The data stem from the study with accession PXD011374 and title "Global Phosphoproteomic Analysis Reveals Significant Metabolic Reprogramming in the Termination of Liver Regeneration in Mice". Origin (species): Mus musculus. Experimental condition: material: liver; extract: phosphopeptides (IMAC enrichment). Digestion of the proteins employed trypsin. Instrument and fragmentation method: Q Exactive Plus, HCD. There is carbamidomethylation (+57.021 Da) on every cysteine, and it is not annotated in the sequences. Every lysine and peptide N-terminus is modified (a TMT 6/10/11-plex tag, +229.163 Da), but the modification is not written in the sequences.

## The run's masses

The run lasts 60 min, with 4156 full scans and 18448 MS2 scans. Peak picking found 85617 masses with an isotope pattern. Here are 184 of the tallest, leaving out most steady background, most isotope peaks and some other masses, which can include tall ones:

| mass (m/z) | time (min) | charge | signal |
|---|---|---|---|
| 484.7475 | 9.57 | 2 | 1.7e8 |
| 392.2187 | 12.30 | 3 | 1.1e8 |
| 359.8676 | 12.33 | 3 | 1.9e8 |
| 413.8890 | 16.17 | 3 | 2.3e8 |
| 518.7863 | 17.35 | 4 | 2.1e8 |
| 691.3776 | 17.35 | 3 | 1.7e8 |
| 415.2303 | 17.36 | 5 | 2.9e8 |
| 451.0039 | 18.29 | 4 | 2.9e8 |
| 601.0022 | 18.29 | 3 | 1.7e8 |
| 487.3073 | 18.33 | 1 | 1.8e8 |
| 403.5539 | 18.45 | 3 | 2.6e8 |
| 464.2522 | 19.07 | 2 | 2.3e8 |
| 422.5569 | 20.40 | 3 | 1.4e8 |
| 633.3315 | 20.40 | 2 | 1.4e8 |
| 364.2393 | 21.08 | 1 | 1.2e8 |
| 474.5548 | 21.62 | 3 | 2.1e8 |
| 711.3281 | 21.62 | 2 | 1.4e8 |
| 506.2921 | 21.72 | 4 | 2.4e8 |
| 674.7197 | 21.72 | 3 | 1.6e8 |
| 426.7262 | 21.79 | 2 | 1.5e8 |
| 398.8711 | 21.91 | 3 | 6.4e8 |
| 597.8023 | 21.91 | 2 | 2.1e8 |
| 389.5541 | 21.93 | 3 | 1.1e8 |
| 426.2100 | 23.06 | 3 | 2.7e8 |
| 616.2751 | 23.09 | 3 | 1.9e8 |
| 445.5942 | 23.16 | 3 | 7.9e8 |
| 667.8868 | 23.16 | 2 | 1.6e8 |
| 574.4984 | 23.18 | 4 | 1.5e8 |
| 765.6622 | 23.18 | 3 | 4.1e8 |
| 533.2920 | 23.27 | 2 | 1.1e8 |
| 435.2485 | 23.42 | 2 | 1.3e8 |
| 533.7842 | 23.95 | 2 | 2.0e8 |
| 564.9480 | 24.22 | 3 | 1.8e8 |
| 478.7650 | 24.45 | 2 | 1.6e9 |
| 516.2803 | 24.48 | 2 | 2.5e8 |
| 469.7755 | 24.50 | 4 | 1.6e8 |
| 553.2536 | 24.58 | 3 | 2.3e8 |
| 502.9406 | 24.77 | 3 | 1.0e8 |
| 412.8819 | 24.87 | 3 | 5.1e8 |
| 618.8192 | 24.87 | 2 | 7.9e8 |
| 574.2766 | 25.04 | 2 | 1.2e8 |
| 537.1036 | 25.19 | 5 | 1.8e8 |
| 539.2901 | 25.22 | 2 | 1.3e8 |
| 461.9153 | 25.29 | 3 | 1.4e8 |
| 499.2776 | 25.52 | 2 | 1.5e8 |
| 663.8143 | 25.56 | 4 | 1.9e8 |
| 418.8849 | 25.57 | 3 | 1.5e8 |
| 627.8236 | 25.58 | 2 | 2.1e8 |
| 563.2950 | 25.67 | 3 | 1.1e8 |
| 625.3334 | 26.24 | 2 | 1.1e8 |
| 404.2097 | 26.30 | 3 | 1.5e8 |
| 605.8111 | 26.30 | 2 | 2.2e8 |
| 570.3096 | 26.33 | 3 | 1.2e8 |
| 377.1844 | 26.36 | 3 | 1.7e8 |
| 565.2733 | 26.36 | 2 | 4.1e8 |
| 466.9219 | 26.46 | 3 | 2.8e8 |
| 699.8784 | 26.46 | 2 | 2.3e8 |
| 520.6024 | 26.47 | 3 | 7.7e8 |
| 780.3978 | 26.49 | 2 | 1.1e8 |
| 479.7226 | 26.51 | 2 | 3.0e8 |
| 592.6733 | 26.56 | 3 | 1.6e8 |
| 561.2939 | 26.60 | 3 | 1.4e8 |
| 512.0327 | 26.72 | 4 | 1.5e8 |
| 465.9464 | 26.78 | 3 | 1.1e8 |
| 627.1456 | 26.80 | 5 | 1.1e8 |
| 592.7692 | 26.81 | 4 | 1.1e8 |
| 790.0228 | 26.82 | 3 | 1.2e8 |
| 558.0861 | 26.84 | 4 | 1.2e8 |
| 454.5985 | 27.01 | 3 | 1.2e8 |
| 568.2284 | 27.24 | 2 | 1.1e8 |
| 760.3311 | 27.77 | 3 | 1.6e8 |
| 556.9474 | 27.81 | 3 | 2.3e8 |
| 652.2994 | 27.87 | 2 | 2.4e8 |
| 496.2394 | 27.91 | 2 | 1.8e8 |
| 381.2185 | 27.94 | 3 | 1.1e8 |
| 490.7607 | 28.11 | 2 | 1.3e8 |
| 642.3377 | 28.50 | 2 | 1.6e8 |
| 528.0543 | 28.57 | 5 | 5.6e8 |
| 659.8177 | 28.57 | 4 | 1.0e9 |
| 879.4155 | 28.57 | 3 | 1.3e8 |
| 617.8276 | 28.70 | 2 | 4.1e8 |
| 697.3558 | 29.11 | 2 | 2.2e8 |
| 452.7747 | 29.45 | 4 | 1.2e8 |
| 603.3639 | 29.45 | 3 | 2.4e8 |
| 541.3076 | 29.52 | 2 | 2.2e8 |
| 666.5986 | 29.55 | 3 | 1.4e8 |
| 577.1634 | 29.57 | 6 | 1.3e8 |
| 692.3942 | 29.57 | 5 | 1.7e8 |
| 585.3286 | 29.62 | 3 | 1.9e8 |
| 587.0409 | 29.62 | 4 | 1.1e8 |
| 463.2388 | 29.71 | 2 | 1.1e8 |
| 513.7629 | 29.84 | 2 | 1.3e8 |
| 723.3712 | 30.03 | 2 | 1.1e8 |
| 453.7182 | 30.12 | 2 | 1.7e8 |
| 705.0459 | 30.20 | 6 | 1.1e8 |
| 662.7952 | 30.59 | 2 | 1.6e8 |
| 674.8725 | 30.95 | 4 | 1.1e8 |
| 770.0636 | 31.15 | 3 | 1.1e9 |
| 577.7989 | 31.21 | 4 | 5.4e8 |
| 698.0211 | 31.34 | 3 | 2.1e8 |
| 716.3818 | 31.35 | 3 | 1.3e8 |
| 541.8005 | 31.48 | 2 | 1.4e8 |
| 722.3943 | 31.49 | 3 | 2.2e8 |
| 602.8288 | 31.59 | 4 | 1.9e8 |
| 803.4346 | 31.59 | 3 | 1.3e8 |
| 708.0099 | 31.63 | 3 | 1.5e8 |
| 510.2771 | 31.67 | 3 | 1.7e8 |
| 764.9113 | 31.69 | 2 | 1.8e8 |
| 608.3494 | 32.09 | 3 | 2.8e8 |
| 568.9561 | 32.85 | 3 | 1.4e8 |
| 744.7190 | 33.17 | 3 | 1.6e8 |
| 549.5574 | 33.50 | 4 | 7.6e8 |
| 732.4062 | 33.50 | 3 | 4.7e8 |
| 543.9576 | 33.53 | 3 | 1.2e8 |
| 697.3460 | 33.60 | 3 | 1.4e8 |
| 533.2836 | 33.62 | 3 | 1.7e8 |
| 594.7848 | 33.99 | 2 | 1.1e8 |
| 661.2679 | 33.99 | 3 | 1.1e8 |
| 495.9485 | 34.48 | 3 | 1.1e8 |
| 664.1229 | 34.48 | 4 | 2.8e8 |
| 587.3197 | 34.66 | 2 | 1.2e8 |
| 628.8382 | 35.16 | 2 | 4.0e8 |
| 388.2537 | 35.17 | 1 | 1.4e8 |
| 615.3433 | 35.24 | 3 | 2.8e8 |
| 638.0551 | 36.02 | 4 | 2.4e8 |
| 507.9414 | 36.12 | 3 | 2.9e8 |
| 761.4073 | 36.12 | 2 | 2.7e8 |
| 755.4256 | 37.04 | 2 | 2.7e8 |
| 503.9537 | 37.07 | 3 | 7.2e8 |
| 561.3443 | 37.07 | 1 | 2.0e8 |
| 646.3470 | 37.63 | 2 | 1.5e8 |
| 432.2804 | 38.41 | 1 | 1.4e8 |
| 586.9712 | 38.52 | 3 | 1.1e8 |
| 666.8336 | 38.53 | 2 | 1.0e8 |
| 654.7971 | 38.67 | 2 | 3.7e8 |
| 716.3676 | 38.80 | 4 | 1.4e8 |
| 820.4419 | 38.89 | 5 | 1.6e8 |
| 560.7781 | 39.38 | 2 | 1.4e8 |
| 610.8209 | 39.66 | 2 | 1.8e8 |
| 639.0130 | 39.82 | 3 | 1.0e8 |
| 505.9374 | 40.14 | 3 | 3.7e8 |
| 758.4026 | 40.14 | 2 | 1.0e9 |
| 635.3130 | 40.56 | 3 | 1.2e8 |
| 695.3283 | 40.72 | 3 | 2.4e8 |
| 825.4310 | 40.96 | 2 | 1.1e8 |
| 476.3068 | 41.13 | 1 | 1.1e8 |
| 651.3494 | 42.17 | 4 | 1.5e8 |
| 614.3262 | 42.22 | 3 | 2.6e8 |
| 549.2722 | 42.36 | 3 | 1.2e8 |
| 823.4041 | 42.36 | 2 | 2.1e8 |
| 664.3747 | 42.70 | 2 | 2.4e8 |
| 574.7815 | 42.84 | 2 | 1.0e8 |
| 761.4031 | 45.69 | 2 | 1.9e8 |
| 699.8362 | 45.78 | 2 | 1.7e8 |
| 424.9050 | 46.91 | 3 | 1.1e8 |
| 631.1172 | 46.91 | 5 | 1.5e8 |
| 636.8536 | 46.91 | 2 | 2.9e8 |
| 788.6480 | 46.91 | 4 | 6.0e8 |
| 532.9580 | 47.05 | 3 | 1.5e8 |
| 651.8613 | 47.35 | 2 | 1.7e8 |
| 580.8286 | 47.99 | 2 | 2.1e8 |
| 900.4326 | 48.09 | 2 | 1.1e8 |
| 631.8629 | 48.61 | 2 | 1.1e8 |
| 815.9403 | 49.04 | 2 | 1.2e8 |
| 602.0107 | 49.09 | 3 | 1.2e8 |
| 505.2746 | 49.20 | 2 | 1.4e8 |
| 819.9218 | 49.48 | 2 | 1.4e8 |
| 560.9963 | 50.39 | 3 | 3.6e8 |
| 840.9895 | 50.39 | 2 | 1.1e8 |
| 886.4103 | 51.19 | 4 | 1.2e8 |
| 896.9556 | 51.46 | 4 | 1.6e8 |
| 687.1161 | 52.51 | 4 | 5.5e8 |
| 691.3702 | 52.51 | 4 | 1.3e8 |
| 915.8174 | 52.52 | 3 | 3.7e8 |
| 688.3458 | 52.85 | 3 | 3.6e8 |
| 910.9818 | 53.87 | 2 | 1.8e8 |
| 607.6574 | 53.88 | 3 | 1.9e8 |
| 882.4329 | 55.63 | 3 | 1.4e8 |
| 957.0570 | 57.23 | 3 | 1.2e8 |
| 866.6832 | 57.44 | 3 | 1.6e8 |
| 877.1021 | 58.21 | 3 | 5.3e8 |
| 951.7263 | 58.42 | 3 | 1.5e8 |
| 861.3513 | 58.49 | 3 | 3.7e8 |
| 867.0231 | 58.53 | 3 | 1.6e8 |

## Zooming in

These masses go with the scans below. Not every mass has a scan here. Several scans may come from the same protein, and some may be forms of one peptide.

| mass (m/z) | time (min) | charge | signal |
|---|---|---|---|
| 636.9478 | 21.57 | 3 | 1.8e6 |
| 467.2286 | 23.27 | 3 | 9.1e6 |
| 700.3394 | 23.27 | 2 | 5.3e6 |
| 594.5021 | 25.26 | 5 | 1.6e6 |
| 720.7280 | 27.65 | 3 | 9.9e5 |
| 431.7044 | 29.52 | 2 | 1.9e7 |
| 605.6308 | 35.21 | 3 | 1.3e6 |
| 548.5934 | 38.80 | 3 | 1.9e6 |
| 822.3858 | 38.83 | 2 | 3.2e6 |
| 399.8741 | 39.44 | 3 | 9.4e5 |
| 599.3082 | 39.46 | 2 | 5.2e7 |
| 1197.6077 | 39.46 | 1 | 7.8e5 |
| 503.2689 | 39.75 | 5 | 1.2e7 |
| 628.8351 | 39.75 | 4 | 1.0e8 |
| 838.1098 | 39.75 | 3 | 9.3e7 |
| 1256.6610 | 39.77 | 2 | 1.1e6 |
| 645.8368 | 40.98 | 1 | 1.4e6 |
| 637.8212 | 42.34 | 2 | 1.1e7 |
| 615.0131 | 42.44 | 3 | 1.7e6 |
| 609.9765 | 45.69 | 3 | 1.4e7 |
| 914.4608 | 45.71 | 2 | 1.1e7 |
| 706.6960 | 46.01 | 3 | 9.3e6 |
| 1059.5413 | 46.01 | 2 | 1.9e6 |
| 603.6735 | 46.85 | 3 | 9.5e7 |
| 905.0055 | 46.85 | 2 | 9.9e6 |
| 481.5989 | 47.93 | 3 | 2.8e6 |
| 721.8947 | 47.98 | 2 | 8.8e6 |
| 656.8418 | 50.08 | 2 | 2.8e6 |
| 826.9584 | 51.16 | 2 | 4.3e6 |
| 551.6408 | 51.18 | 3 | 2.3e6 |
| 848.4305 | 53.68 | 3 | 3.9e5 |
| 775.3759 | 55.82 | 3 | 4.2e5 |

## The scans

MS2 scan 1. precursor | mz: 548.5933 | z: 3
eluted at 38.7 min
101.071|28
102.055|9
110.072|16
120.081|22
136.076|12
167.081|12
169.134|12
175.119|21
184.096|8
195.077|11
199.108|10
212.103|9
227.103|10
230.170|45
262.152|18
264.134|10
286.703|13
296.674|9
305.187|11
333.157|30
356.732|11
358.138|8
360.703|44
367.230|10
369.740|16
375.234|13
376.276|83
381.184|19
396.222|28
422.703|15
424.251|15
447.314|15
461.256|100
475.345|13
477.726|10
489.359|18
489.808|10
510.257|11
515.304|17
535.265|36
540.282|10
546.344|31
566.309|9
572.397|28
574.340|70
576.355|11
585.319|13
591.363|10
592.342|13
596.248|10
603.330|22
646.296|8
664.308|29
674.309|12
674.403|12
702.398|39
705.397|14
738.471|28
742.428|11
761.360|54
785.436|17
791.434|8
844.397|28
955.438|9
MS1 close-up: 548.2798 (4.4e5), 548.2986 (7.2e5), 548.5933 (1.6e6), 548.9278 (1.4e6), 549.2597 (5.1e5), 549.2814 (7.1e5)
Fragment annotation: 101.071 imm. Q | 102.055 imm. E | 175.119 y1 | 230.170 tag ion | 262.152 y2 | 375.234 y3 | 381.184 y6²⁺ | 422.703 y7-H3PO4²⁺ | 461.256 b3 | 535.265 y4 | 546.344 a4 | 574.340 b4 | 646.296 y5-H2O | 664.308 y5 | 674.403 a5 | 702.398 b5 | 761.360 y6 | 785.436 b6-H3PO4 | 844.397 y7-H3PO4
Assignment: SSGLQT(+79.97)PECLSR (0.99)
Source protein: Forkhead box protein K1 (Foxk1, P42128)

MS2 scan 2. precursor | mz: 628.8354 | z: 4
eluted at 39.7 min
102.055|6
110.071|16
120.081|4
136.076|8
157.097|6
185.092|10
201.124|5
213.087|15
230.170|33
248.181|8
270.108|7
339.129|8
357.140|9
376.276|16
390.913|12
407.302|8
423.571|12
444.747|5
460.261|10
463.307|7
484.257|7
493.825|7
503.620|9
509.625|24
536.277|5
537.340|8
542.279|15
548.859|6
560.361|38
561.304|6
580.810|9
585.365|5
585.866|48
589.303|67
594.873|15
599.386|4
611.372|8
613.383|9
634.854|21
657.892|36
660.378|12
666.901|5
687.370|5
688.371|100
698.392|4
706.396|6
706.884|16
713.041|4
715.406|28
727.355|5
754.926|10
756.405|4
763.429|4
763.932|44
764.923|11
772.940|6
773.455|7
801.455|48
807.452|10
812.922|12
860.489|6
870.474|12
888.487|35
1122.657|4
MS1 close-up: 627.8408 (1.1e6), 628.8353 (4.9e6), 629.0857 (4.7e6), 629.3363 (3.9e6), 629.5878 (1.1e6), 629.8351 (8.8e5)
Fragment annotation: 102.055 imm. E | 157.097 int SP-CO | 185.092 int SP | 201.124 int LS | 213.087 int PD | 230.170 tag ion | 270.108 int PDG | 357.140 int SPDG | 376.276 y1 | 423.571 y7³⁺ | 460.261 b2 | 463.307 y2 | 493.825 y5-H3PO4²⁺ | 537.340 y6-H3PO4²⁺ | 542.279 y11³⁺ | 560.361 y3 | 561.304 a3 | 585.866 y7-H3PO4²⁺ | 589.303 b3 | 634.854 y7²⁺ | 657.892 y9-H3PO4²⁺ | 660.378 a4 | 688.371 b4 | 706.884 y9²⁺ | 715.406 y10-H3PO4²⁺ | 727.355 y4 | 763.932 y11-H3PO4²⁺ | 773.455 a5 | 801.455 b5 | 807.452 y12-H3PO4²⁺ | 812.922 y11²⁺ | 860.489 a6 | 870.474 b6-H2O | 888.487 b6
Assignment: TEEVLSPDGSPSKS(+79.97)PSK (0.98)
Source protein: Gamma-adducin (Add3, Q9QYB5)

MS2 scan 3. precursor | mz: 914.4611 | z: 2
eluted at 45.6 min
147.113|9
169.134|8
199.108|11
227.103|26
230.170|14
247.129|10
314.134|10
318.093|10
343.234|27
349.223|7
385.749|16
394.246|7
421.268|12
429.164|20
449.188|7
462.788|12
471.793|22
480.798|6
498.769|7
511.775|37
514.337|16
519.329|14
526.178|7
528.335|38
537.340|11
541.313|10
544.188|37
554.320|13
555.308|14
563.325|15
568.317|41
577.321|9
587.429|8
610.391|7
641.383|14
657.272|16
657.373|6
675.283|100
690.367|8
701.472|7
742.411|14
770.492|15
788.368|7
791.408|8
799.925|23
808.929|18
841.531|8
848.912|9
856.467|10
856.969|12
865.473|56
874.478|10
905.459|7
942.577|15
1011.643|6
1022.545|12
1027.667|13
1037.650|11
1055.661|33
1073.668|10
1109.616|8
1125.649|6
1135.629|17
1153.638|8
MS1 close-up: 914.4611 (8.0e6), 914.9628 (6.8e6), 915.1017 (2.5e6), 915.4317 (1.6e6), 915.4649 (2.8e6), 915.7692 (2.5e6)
Fragment annotation: 199.108 int PE-CO | 227.103 int PE | 230.170 tag ion | 247.129 y2 | 314.134 int PES | 318.093 int SDD | 429.164 int PESD | 449.188 y4 | 528.335 b6-H3PO4²⁺ | 544.188 int PESDD | 568.317 b6-H2O²⁺ | 577.321 b6²⁺ | 587.429 b1 | 641.383 b8-H3PO4²⁺ | 657.272 y6-H2O | 675.283 y6 | 690.367 b8²⁺ | 701.472 b2 | 742.411 b10-H3PO4²⁺ | 770.492 b3-H3PO4 | 788.368 y7 | 791.408 b10²⁺ | 799.925 b11-H3PO4²⁺ | 841.531 b4-H3PO4 | 848.912 b11²⁺ | 865.473 precursor-H3PO4²⁺ | 905.459 precursor-H2O²⁺ | 942.577 b5-H3PO4 | 1022.545 b5-H2O | 1055.661 b6-H3PO4 | 1125.649 a6 | 1135.629 b6-H2O | 1153.638 b6
Assignment: KNS(+79.97)ATIPESDDL (0.99)
Source protein: Histidine ammonia-lyase (Hal, P35492)

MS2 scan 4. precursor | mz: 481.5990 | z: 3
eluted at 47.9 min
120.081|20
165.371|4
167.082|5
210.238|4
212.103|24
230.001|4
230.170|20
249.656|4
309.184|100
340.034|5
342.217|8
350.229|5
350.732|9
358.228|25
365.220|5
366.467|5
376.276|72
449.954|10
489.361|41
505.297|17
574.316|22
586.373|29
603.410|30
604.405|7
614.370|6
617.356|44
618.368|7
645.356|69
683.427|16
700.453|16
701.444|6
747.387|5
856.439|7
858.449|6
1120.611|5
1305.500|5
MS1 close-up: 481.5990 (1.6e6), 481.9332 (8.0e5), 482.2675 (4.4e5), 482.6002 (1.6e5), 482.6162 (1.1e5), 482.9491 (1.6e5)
Fragment annotation: 120.081 imm. F | 212.103 int PN | 230.170 tag ion | 342.217 y4-NH3²⁺ | 350.732 y4²⁺ | 358.228 b1 | 376.276 y1 | 489.361 y2 | 505.297 b2 | 574.316 b3-H3PO4 | 586.373 y3-NH3 | 645.356 b4-H3PO4 | 683.427 y4-NH3 | 700.453 y4
Assignment: QFS(+79.97)APNLK (0.99)
Source protein: Isoform 3 of Kinesin-like protein KIF1B (Kif1b, Q60575-3)

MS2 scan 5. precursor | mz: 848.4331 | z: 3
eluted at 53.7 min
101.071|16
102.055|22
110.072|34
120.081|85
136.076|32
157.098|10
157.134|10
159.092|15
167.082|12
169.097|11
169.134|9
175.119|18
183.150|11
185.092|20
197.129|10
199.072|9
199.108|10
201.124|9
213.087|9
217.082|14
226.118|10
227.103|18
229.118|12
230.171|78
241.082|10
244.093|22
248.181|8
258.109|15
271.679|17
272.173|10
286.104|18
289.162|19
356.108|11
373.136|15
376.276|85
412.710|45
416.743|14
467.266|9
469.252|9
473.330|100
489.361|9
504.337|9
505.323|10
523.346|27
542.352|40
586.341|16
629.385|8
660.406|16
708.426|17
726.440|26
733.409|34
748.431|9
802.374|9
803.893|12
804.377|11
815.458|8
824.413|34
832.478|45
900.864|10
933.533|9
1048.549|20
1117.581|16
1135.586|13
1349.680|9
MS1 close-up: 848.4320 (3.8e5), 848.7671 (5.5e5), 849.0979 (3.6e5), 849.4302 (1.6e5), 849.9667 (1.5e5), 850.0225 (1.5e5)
Fragment annotation: 101.071 imm. Q | 102.055 imm. E | 120.081 imm. F | 157.098 int PS-CO | 167.082 int PS-H2O | 185.092 int PS | 199.072 int TD-H2O | 201.124 int VT | 217.082 int TD | 230.171 tag ion | 244.093 int DQ | 258.109 int QE | 271.679 y3-H3PO4²⁺ | 373.136 int DQE | 376.276 y1 | 412.710 y5²⁺ | 469.252 y6²⁺ | 473.330 y2 | 542.352 y3-H3PO4 | 586.341 b3 | 629.385 y4-H3PO4 | 726.440 y5-H3PO4 | 733.409 b4 | 815.458 b5-NH3 | 824.413 y5 | 832.478 b5 | 933.533 b6 | 1048.549 b7 | 1117.581 b8-H2O | 1135.586 b8 | 1349.680 b10
Assignment: ELNFVTDSVDQELPSS(+79.97)PK (0.90)
Source protein: Centrosomal protein of 76 kDa (Cep76, Q0VEJ0)

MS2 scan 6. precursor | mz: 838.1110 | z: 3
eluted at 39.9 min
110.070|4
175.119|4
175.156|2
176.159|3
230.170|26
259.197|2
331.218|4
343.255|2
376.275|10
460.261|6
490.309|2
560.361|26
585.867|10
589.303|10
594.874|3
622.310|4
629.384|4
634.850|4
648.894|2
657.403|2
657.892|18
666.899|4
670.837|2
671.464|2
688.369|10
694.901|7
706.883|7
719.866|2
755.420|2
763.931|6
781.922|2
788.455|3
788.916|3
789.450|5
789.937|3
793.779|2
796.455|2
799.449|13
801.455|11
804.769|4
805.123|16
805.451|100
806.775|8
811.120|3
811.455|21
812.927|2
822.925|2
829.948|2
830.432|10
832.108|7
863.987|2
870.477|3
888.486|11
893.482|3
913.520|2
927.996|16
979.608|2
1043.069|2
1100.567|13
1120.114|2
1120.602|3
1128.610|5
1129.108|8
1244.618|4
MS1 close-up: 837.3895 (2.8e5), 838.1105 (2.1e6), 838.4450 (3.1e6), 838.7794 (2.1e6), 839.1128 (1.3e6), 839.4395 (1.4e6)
Same neutral mass as scan 2, at another charge and at about the same time. Shared peaks include scan 2's b4, b5, b6, y1, y3, y7²⁺, y9²⁺ and y11²⁺.
Fragment annotation: 230.170 tag ion | 331.218 b1 | 376.275 y1 | 460.261 b2 | 560.361 y3 | 585.867 y7-H3PO4²⁺ | 589.303 b3 | 629.384 y4-H3PO4 | 634.850 y7²⁺ | 657.892 y9-H3PO4²⁺ | 688.369 b4 | 706.883 y9²⁺ | 763.931 y11-H3PO4²⁺ | 801.455 b5 | 805.451 precursor-H3PO4³⁺ | 812.927 y11²⁺ | 832.108 precursor-H2O³⁺ | 863.987 y13-H3PO4²⁺ | 870.477 b6-H2O | 888.486 b6 | 893.482 b13²⁺ | 913.520 y14-H3PO4²⁺ | 927.996 b14-H3PO4²⁺ | 1100.567 b8 | 1244.618 b10
Assignment: TEEVLSPDGSPSKS(+79.97)PSK (0.98)
Source protein: Gamma-adducin (Add3, Q9QYB5)

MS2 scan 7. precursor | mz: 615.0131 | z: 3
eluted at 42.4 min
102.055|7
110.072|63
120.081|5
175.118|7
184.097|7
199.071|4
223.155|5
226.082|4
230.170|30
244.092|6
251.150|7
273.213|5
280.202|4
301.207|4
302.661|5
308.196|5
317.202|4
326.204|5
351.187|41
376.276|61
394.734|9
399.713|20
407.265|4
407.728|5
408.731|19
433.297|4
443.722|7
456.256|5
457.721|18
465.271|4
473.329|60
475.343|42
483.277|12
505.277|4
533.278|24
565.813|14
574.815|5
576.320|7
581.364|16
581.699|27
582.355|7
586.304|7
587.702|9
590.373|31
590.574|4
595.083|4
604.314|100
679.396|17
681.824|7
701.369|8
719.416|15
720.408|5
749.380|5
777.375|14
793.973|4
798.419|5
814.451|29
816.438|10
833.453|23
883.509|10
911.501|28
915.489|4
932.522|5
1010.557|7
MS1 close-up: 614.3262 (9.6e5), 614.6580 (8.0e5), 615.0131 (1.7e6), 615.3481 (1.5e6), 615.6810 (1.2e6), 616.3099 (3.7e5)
Fragment annotation: no assignments
Assignment: none found

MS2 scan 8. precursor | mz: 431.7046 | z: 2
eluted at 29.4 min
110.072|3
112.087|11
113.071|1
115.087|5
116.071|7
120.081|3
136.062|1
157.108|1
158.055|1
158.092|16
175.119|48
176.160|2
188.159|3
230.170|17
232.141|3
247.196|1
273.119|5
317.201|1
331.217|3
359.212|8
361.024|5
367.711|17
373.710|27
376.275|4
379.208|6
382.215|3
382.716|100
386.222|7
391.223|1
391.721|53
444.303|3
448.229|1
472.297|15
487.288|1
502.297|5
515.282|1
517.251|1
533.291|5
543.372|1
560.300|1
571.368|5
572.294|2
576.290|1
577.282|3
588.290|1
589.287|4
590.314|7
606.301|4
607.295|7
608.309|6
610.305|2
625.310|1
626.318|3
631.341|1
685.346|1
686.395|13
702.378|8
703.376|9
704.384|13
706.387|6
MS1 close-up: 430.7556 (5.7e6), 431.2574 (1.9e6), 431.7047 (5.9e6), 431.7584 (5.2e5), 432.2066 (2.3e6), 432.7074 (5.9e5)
Fragment annotation: no assignments
Assignment: unidentified

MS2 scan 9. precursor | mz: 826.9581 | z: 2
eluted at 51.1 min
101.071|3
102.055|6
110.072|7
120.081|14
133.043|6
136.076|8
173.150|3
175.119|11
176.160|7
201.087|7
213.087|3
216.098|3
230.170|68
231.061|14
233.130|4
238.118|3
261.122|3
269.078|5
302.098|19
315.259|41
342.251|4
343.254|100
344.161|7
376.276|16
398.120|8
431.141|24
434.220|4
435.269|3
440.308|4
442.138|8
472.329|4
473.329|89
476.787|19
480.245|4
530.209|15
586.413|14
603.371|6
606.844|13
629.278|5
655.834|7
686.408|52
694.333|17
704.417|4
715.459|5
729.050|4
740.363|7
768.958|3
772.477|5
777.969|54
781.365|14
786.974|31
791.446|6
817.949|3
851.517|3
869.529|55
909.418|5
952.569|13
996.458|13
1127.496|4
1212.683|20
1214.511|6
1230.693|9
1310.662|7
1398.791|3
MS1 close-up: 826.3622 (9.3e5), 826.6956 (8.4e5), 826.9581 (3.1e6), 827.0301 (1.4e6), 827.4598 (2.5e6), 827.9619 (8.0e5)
Fragment annotation: 102.055 imm. E | 136.076 imm. Y | 230.170 tag ion | 233.130 int PY-CO | 261.122 int PY | 315.259 a1 | 343.254 b1 | 376.276 y1 | 435.269 y6²⁺ | 440.308 b2 | 442.138 int PYT(+79.97) | 473.329 y2 | 476.787 y7-H3PO4²⁺ | 586.413 y3 | 603.371 b3 | 606.844 y9-H3PO4²⁺ | 655.834 y9²⁺ | 686.408 b4-H3PO4 | 715.459 y4 | 772.477 y5 | 777.969 precursor-H3PO4²⁺ | 817.949 precursor-H2O²⁺ | 851.517 y6-H2O | 869.529 y6 | 952.569 y7-H3PO4 | 1212.683 y9-H3PO4 | 1310.662 y9
Assignment: IPYT(+79.97)PGEIPK (0.99)
Source protein: UDP-glucose 6-dehydrogenase (Ugdh, O70475)

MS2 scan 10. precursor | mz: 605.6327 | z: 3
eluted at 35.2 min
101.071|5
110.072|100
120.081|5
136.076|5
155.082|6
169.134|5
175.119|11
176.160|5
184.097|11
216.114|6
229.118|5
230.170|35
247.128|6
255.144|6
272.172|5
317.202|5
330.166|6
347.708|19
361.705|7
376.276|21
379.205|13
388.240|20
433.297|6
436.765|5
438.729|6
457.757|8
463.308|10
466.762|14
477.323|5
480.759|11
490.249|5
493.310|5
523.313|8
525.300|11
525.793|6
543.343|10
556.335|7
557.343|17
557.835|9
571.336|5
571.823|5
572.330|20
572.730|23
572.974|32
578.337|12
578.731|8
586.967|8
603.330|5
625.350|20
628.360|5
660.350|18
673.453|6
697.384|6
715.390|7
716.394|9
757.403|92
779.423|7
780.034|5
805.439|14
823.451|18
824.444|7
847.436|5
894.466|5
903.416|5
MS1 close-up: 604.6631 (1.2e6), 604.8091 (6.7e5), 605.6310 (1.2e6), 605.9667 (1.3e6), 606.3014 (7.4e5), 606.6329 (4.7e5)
Fragment annotation: 110.072 imm. H | 155.082 int PG | 175.119 y1 | 230.170 tag ion | 255.144 y2-NH3 | 272.172 y2 | 317.202 b1 | 379.205 y7²⁺ | 388.240 b2 | 438.729 y8-H2O²⁺ | 480.759 b8-H3PO4²⁺ | 490.249 y4 | 556.335 b4 | 572.974 precursor-H3PO4³⁺ | 603.330 y5 | 625.350 b5-H3PO4 | 660.350 y6 | 757.403 y7 | 823.451 b7-H3PO4 | 894.466 y8 | 903.416 b7-H2O
Assignment: SAPAS(+79.97)PTHPGLMSPR (0.98)
Source protein: Forkhead box protein K1 (Foxk1, P42128)

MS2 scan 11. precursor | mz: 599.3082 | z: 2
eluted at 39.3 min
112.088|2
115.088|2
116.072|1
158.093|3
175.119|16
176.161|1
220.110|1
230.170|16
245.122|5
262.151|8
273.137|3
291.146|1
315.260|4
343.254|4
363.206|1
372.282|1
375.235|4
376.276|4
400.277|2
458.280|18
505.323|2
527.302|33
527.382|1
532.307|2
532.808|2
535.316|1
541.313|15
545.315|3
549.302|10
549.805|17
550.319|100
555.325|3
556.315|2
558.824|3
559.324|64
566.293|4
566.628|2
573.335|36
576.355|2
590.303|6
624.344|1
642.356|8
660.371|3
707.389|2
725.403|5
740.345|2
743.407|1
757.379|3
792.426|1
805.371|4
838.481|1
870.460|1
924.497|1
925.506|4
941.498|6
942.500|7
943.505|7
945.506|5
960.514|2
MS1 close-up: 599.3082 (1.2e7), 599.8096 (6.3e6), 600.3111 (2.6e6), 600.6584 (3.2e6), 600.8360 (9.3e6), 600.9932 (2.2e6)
Fragment annotation: 112.088 imm. R-NH3 | 158.093 y1-NH3 | 175.119 y1 | 230.170 tag ion | 245.122 y2-NH3 | 262.151 y2 | 315.260 a1 | 343.254 b1 | 375.235 y3 | 458.280 b2 | 527.302 b3-H3PO4 | 550.319 precursor-H3PO4²⁺ | 555.325 y5-H2O | 573.335 y5 | 590.303 precursor-H2O²⁺ | 642.356 y6-H3PO4 | 725.403 b5-H3PO4 | 757.379 y7-H3PO4 | 805.371 b5-H2O | 838.481 b6-H3PO4
Assignment: LDS(+79.97)PTLSR (0.99)
Source protein: Sodium/hydrogen exchanger 1 (Slc9a1, Q61165)

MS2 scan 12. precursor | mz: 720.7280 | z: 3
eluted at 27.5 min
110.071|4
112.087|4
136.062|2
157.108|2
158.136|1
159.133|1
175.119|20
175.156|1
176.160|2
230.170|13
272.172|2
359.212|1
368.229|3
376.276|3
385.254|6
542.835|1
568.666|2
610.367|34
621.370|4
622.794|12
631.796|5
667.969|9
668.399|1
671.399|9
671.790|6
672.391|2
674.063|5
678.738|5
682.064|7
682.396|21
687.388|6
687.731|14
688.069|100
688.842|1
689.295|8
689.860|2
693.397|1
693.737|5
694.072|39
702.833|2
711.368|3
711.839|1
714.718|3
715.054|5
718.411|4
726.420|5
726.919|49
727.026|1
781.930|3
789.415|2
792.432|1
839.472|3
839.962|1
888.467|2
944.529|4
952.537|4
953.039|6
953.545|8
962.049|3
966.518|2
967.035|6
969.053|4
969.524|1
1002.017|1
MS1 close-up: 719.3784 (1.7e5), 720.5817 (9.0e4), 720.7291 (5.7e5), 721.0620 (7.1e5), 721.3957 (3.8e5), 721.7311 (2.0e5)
Fragment annotation: 112.087 imm. R-NH3 | 157.108 y1-H2O | 175.119 y1 | 230.170 tag ion | 359.212 b1 | 368.229 y3-NH3 | 385.254 y3 | 610.367 y5 | 621.370 b7²⁺ | 688.069 precursor-H3PO4³⁺ | 693.397 y6-H3PO4 | 714.718 precursor-H2O³⁺ | 715.054 precursor-NH3³⁺ | 726.919 b9-H3PO4²⁺ | 839.472 b11-H3PO4²⁺ | 888.467 b11²⁺
Assignment: EKPQSGRQT(+79.97)PQPLR (0.75); or another sequence or form (0.25)
Source protein: Rho GTPase-activating protein 21 (Arhgap21, Q6DFV3), if the peptide is right

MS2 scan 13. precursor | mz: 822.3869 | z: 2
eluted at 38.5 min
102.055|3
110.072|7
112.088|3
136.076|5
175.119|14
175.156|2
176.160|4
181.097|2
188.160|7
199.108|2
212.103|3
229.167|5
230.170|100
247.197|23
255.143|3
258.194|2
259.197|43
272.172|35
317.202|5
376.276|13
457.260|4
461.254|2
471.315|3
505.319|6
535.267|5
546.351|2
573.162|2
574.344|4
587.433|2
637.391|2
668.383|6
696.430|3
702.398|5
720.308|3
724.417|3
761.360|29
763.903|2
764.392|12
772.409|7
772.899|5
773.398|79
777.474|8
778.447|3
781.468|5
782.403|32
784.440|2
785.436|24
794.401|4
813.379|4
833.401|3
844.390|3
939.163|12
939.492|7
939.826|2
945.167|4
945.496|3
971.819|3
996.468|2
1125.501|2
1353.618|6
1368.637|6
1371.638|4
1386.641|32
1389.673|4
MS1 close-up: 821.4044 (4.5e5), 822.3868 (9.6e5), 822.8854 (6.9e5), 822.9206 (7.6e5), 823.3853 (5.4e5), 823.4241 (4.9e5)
Same neutral mass as scan 1, in a different charge state and at about the same time. The peaks in common include scan 1's b3, b4, b5, y1, y4 and y6.
Fragment annotation: 102.055 imm. E | 112.088 imm. R-NH3 | 175.119 y1 | 230.170 tag ion | 317.202 b1 | 461.254 b3 | 535.267 y4 | 574.344 b4 | 702.398 b5 | 761.360 y6 | 773.398 precursor-H3PO4²⁺ | 785.436 b6-H3PO4 | 813.379 precursor-H2O²⁺ | 844.390 y7-H3PO4
Assignment: SSGLQT(+79.97)PECLSR (0.99)
Source protein: Forkhead box protein K1 (Foxk1, P42128)

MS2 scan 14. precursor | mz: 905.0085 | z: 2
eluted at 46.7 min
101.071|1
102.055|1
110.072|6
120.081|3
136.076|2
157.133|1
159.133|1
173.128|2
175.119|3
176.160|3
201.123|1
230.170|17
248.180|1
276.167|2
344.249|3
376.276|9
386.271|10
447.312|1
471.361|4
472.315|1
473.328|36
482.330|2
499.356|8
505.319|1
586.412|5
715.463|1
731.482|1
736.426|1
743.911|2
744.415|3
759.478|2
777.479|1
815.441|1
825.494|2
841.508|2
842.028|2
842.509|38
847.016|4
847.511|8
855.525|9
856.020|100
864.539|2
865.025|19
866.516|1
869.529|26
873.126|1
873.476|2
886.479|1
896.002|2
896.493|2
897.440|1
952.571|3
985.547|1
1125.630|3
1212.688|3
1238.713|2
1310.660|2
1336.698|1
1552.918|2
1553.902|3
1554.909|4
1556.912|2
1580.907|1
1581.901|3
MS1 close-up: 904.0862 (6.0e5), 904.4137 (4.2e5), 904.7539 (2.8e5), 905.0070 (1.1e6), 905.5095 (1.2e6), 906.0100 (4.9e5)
Against scan 9, the neutral mass is about 156.10 Da heavier. The peaks in common include that scan's y1, y2, y3, y6 and y9. Moved by the same mass: scan 9's b1 to 499.356 (b2 here), b3 to 759.478 (b4 here).
Fragment annotation: 102.055 imm. E | 136.076 imm. Y | 230.170 tag ion | 376.276 y1 | 386.271 b1 | 471.361 a2 | 473.328 y2 | 482.330 b2-NH3 | 499.356 b2 | 586.412 y3 | 731.482 a4 | 759.478 b4 | 842.509 b5-H3PO4 | 856.020 precursor-H3PO4²⁺ | 869.529 y6 | 896.002 precursor-H2O²⁺ | 896.493 precursor-NH3²⁺ | 952.571 y7-H3PO4 | 1125.630 b8-H3PO4 | 1212.688 y9-H3PO4 | 1238.713 b9-H3PO4 | 1310.660 y9 | 1336.698 b9
Assignment: RIPYT(+79.97)PGEIPK (0.99)
Source protein: UDP-glucose 6-dehydrogenase (Ugdh, O70475)

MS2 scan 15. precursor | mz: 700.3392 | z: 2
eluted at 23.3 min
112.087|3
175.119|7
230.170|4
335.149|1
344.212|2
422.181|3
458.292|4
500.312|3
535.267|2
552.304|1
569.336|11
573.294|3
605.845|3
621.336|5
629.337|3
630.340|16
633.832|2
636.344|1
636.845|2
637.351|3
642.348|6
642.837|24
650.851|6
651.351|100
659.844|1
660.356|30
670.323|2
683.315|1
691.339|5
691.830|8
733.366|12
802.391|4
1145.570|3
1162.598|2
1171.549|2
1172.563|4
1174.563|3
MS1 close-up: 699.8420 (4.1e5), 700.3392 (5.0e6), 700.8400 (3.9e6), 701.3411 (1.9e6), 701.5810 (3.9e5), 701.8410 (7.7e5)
Fragment annotation: 112.087 imm. R-NH3 | 175.119 y1 | 230.170 tag ion | 335.149 y2 | 344.212 b1 | 422.181 y3 | 500.312 b2 | 535.267 y4 | 569.336 b3-H3PO4 | 651.351 precursor-H3PO4²⁺ | 691.339 precursor-H2O²⁺ | 691.830 precursor-NH3²⁺ | 733.366 y6 | 802.391 y7-H3PO4
Assignment: NRS(+79.97)PTLSCR (0.99)
Source protein: Rho GTPase-activating protein 21 (Arhgap21, Q6DFV3)

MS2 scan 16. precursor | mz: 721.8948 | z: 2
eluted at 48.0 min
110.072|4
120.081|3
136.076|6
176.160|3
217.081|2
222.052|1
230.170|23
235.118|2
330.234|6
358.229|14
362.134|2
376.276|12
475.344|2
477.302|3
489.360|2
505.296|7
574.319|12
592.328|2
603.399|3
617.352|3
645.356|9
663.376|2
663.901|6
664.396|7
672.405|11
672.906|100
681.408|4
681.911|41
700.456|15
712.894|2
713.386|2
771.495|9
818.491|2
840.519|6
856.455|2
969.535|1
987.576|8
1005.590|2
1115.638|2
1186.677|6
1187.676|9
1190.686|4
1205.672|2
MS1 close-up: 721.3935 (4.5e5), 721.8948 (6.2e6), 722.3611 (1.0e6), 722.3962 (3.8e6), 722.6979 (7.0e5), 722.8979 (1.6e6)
Same neutral mass as scan 4, in a different charge state and at about the same time. The peaks in common include that scan's b1, b2, y1, y2 and y4.
Fragment annotation: 120.081 imm. F | 230.170 tag ion | 330.234 a1 | 358.229 b1 | 376.276 y1 | 477.302 a2 | 489.360 y2 | 505.296 b2 | 574.319 b3-H3PO4 | 603.399 y3 | 645.356 b4-H3PO4 | 672.906 precursor-H3PO4²⁺ | 700.456 y4 | 712.894 precursor-H2O²⁺ | 713.386 precursor-NH3²⁺ | 771.495 y5 | 840.519 y6-H3PO4 | 856.455 b6-H3PO4 | 969.535 b7-H3PO4 | 987.576 y7-H3PO4
Assignment: QFS(+79.97)APNLK (0.99)
Source protein: Isoform 3 of Kinesin-like protein KIF1B (Kif1b, Q60575-3)

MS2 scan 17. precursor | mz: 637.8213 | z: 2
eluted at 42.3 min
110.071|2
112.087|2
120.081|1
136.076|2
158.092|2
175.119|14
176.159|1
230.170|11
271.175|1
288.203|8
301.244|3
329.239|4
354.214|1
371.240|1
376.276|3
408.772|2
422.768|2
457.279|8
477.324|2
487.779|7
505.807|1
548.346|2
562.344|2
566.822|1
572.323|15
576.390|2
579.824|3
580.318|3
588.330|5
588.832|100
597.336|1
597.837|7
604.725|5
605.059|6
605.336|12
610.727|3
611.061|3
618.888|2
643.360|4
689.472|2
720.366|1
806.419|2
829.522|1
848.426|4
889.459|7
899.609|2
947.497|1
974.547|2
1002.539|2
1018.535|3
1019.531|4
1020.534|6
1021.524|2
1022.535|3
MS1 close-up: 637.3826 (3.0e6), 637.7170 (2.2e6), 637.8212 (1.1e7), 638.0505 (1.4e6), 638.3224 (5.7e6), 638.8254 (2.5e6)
Fragment annotation: 112.087 imm. R-NH3 | 136.076 imm. Y | 158.092 y1-NH3 | 175.119 y1 | 230.170 tag ion | 271.175 y2-NH3 | 288.203 y2 | 301.244 a1 | 329.239 b1 | 371.240 y3-H3PO4 | 572.323 b3 | 588.832 precursor-H3PO4²⁺ | 605.336 y5-H3PO4 | 643.360 b4 | 720.366 y6-H3PO4 | 806.419 b5 | 848.426 y7-H3PO4 | 889.459 b6-H3PO4 | 1002.539 b7-H3PO4
Assignment: VQDAYT(+79.97)LR (0.99)
Source protein: Histidine ammonia-lyase (Hal, P35492)

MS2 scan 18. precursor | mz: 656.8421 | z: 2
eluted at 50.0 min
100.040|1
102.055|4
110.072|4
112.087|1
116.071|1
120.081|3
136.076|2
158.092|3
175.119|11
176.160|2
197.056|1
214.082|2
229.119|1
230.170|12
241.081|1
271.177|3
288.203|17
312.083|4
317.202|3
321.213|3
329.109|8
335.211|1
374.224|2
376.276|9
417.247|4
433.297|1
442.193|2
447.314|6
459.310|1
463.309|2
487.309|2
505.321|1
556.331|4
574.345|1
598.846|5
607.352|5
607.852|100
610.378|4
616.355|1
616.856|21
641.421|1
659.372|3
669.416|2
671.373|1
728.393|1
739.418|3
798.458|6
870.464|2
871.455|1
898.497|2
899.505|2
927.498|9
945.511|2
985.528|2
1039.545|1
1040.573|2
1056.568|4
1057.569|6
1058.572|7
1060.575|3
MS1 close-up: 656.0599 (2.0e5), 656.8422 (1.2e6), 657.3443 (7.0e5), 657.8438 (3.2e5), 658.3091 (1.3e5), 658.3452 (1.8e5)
Fragment annotation: 102.055 imm. E | 112.087 imm. R-NH3 | 158.092 y1-NH3 | 175.119 y1 | 230.170 tag ion | 271.177 y2-NH3 | 288.203 y2 | 317.202 b1 | 374.224 b2 | 417.247 y3 | 459.310 a3 | 487.309 b3 | 556.331 b4-H3PO4 | 607.852 precursor-H3PO4²⁺ | 659.372 y5 | 669.416 b5-H3PO4 | 728.393 y6-H3PO4 | 798.458 b6-H3PO4 | 898.497 y8-H3PO4 | 899.505 y8-H3PO4+i | 927.498 b7-H3PO4
Assignment: SGLS(+79.97)LEELR (0.99)
Source protein: Kinesin-like protein KIF1B (Kif1b, Q60575)

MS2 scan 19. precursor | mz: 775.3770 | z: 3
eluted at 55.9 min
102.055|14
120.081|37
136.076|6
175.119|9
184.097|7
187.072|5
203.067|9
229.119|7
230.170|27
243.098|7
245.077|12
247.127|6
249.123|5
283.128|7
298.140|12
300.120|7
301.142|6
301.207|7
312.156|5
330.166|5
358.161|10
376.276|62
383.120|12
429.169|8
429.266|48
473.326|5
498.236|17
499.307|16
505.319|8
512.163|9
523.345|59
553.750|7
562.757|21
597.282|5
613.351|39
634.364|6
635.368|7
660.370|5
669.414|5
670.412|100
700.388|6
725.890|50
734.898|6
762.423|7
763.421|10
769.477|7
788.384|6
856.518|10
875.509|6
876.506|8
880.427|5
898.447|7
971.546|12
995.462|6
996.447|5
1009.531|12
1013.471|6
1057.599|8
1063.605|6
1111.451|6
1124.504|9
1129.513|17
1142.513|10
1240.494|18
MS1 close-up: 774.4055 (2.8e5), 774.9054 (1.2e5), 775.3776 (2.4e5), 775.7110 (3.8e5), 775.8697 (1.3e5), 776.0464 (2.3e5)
Fragment annotation: 102.055 imm. E | 120.081 imm. F | 203.067 int DS | 229.119 int LD | 230.170 tag ion | 245.077 int ED | 301.207 b1 | 358.161 int DEL | 376.276 y1 | 429.266 b2 | 523.345 y2 | 613.351 b4 | 670.412 y3 | 700.388 b5 | 769.477 y4 | 856.518 y5 | 898.447 b7-H3PO4 | 971.546 y6 | 1013.471 b8-H3PO4 | 1111.451 b8 | 1142.513 b9-H3PO4 | 1240.494 b9
Assignment: AQPSSS(+79.97)EDELDSVFFK (0.90); or AQPSS(+79.97)SEDELDSVFFK (0.10)
Same sequence; the site is what is uncertain.
Source protein: Rho GTPase-activating protein 21 (Arhgap21, Q6DFV3)

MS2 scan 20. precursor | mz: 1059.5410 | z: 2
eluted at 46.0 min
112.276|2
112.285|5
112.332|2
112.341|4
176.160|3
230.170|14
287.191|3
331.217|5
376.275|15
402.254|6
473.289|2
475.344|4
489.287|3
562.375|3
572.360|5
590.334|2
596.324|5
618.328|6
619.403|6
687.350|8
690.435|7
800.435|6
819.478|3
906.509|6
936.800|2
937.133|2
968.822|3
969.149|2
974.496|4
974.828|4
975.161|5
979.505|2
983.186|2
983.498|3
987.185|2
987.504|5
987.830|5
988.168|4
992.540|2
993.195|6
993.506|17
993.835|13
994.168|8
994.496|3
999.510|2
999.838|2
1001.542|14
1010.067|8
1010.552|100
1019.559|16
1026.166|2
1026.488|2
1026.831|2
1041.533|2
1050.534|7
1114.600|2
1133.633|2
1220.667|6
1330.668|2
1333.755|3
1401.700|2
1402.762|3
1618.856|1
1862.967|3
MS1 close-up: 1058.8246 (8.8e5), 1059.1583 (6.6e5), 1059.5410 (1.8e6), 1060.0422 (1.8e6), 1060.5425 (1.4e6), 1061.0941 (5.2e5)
Fragment annotation: 230.170 tag ion | 331.217 b1 | 376.275 y1 | 402.254 b2 | 475.344 y2 | 489.287 b3 | 562.375 y3 | 590.334 a4 | 618.328 b4 | 619.403 y4 | 687.350 b5-H3PO4 | 690.435 y5 | 800.435 b6-H3PO4 | 819.478 y6 | 906.509 y7 | 1010.552 precursor-H3PO4²⁺ | 1050.534 precursor-H2O²⁺ | 1114.600 b9-H3PO4 | 1133.633 y9 | 1220.667 y10 | 1330.668 b11-H3PO4 | 1333.755 y11 | 1401.700 b12-H3PO4 | 1402.762 y12-H3PO4 | 1618.856 y14-H3PO4
Assignment: TASES(+79.97)ISNLSEAGSVK (0.99)
Source protein: CAP-Gly domain-containing linker protein 1 (Clip1, Q922J3)

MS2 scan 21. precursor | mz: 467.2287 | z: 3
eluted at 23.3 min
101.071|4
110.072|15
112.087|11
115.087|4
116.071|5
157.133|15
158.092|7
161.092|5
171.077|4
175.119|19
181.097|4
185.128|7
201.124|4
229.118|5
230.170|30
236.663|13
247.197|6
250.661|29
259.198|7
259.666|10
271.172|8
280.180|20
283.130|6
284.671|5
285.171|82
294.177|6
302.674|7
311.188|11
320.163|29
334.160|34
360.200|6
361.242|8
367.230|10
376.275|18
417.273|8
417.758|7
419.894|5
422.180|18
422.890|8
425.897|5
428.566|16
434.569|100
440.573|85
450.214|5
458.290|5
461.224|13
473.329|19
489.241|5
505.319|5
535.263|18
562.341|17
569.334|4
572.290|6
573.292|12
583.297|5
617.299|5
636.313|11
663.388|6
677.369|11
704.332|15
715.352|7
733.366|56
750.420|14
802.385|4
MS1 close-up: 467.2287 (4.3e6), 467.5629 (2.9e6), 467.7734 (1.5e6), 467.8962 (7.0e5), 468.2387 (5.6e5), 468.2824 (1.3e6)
Same neutral mass as scan 15, at another charge and at about the same time. The peaks in common include scan 15's y1, y3, y4 and y6.
Fragment annotation: 112.087 imm. R-NH3 | 158.092 y1-NH3 | 175.119 y1 | 201.124 int LS | 230.170 tag ion | 250.661 b2²⁺ | 285.171 b3-H3PO4²⁺ | 334.160 b3²⁺ | 422.180 y3 | 434.569 precursor-H3PO4³⁺ | 461.224 precursor-H2O³⁺ | 535.263 y4 | 569.334 b3-H3PO4 | 636.313 y5 | 715.352 y6-H2O | 733.366 y6 | 802.385 y7-H3PO4
Assignment: NRS(+79.97)PTLSCR (0.99)
Source protein: Rho GTPase-activating protein 21 (Arhgap21, Q6DFV3)

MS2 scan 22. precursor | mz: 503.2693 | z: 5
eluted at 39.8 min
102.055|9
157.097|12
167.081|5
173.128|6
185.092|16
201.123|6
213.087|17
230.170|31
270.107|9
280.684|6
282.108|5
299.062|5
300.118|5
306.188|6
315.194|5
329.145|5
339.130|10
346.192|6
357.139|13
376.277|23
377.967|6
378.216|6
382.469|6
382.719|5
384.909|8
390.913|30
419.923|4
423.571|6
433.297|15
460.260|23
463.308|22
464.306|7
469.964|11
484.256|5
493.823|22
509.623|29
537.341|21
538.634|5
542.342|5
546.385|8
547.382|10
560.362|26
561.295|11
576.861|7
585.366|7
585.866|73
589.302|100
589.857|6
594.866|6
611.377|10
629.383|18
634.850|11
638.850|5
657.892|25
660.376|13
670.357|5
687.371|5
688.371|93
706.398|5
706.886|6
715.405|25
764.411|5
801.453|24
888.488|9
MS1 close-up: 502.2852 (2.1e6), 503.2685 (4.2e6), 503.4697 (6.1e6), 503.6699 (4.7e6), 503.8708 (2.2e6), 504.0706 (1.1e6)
The same neutral mass as scan 6, at another charge and at about the same time. Shared peaks include scan 6's b3, b4, b5, b6, y1, y3, y7²⁺ and y9²⁺.
Fragment annotation: 102.055 imm. E | 157.097 int SP-CO | 167.081 int SP-H2O | 173.128 int LS-CO | 185.092 int SP | 201.123 int LS | 213.087 int PD | 230.170 tag ion | 270.107 int PDG | 280.684 y3²⁺ | 282.108 int SPD-H2O | 300.118 int SPD | 315.194 y4-H3PO4²⁺ | 329.145 int GSPS | 357.139 int SPDG | 376.277 y1 | 423.571 y7³⁺ | 460.260 b2 | 463.308 y2 | 493.823 y5-H3PO4²⁺ | 537.341 y6-H3PO4²⁺ | 560.362 y3 | 585.866 y7-H3PO4²⁺ | 589.302 b3 | 629.383 y4-H3PO4 | 634.850 y7²⁺ | 657.892 y9-H3PO4²⁺ | 660.376 a4 | 670.357 b4-H2O | 688.371 b4 | 706.886 y9²⁺ | 715.405 y10-H3PO4²⁺ | 801.453 b5 | 888.488 b6
Assignment: TEEVLSPDGSPSKS(+79.97)PSK (0.99)
Source protein: Gamma-adducin (Add3, Q9QYB5)

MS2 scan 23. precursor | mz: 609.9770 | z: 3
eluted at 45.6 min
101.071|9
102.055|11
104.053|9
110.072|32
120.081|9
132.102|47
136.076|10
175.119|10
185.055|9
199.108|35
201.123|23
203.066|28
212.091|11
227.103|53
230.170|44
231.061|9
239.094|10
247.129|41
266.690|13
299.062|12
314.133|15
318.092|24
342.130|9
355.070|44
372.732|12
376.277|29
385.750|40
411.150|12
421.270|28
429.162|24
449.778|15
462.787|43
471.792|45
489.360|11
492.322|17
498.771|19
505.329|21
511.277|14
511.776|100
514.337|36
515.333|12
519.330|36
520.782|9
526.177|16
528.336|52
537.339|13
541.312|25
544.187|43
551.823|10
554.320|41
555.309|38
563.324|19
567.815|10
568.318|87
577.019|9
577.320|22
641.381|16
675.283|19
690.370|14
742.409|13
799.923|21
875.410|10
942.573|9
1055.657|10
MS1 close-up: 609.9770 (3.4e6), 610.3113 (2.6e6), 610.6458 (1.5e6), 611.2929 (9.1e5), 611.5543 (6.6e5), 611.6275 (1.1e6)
The same neutral mass as scan 3, in a different charge state and at about the same time. Recurring here: that scan's b6²⁺, b8²⁺, y2 and y6.
Fragment annotation: 102.055 imm. E | 132.102 y1 | 230.170 tag ion | 247.129 y2 | 314.133 int PES | 318.092 int SDD | 385.750 b3-H3PO4²⁺ | 421.270 b4-H3PO4²⁺ | 429.162 int PESD | 471.792 b5-H3PO4²⁺ | 511.776 b5-H2O²⁺ | 520.782 b5²⁺ | 528.336 b6-H3PO4²⁺ | 544.187 int PESDD | 568.318 b6-H2O²⁺ | 577.320 b6²⁺ | 641.381 b8-H3PO4²⁺ | 675.283 y6 | 690.370 b8²⁺ | 742.409 b10-H3PO4²⁺ | 799.923 b11-H3PO4²⁺ | 942.573 b5-H3PO4 | 1055.657 b6-H3PO4
Assignment: KNS(+79.97)ATIPESDDL (0.99)
Source protein: Histidine ammonia-lyase (Hal, P35492)

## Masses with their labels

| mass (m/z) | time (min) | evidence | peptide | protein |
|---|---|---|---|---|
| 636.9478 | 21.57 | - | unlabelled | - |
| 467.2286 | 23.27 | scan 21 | NRS(+79.97)PTLSCR | Arhgap21 |
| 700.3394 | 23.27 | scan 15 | NRS(+79.97)PTLSCR | Arhgap21 |
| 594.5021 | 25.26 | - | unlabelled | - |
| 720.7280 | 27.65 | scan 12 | EKPQSGRQT(+79.97)PQPLR (uncertain) | Arhgap21, if the peptide is right |
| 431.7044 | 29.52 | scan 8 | unlabelled | - |
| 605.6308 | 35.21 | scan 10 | SAPAS(+79.97)PTHPGLMSPR | Foxk1 |
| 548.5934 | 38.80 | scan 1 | SSGLQT(+79.97)PECLSR | Foxk1 |
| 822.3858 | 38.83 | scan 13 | SSGLQT(+79.97)PECLSR | Foxk1 |
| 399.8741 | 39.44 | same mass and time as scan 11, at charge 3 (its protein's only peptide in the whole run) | LDS(+79.97)PTLSR | Slc9a1 (rests on one peptide) |
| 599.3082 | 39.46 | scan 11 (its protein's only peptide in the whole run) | LDS(+79.97)PTLSR | Slc9a1 (rests on one peptide) |
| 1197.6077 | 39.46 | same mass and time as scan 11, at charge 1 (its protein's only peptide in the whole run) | LDS(+79.97)PTLSR | Slc9a1 (rests on one peptide) |
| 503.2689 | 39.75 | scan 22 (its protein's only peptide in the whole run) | TEEVLSPDGSPSKS(+79.97)PSK | Add3 (rests on one peptide) |
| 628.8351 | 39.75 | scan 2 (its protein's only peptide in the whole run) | TEEVLSPDGSPSKS(+79.97)PSK | Add3 (rests on one peptide) |
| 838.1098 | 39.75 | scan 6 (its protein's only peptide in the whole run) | TEEVLSPDGSPSKS(+79.97)PSK | Add3 (rests on one peptide) |
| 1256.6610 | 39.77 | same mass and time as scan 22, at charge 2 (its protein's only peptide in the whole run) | TEEVLSPDGSPSKS(+79.97)PSK | Add3 (rests on one peptide) |
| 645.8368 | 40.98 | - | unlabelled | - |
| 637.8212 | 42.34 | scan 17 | VQDAYT(+79.97)LR | Hal |
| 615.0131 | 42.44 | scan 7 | unlabelled | - |
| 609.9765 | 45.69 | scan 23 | KNS(+79.97)ATIPESDDL | Hal |
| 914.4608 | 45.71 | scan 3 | KNS(+79.97)ATIPESDDL | Hal |
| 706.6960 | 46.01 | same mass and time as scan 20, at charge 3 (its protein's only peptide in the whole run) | TASES(+79.97)ISNLSEAGSVK | Clip1 (rests on one peptide) |
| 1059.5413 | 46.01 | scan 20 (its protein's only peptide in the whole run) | TASES(+79.97)ISNLSEAGSVK | Clip1 (rests on one peptide) |
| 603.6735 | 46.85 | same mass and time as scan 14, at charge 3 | RIPYT(+79.97)PGEIPK | Ugdh |
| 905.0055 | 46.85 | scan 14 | RIPYT(+79.97)PGEIPK | Ugdh |
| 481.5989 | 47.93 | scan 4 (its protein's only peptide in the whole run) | QFS(+79.97)APNLK | Kif1b (rests on one peptide) |
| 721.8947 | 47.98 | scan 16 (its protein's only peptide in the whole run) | QFS(+79.97)APNLK | Kif1b (rests on one peptide) |
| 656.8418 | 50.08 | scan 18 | SGLS(+79.97)LEELR | Kif1b |
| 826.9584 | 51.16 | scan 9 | IPYT(+79.97)PGEIPK | Ugdh |
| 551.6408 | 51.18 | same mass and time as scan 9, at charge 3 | IPYT(+79.97)PGEIPK | Ugdh |
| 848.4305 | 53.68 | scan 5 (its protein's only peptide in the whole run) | ELNFVTDSVDQELPSS(+79.97)PK | Cep76 (rests on one peptide) |
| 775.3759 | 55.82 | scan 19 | AQPSSS(+79.97)EDELDSVFFK (site uncertain) | Arhgap21 |

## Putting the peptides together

- Scans 1, 10 and 13: 2 peptides of Forkhead box protein K1 (Foxk1, P42128). These scans cover residues 402-428 of its 719 residues.
- Scans 3, 17 and 23: 2 peptides of Histidine ammonia-lyase (Hal, P35492). These scans cover residues 391-398 and 646-657 of its 657 residues.
- Scans 9 and 14: 2 peptides of UDP-glucose 6-dehydrogenase (Ugdh, O70475). These scans cover residues 470-480 of its 493 residues.
- Scans 15, 19 and 21: 2 peptides of Rho GTPase-activating protein 21 (Arhgap21, Q6DFV3). These scans cover residues 1422-1437 and 1500-1508 of its 1945 residues. Scan 12 may belong here too.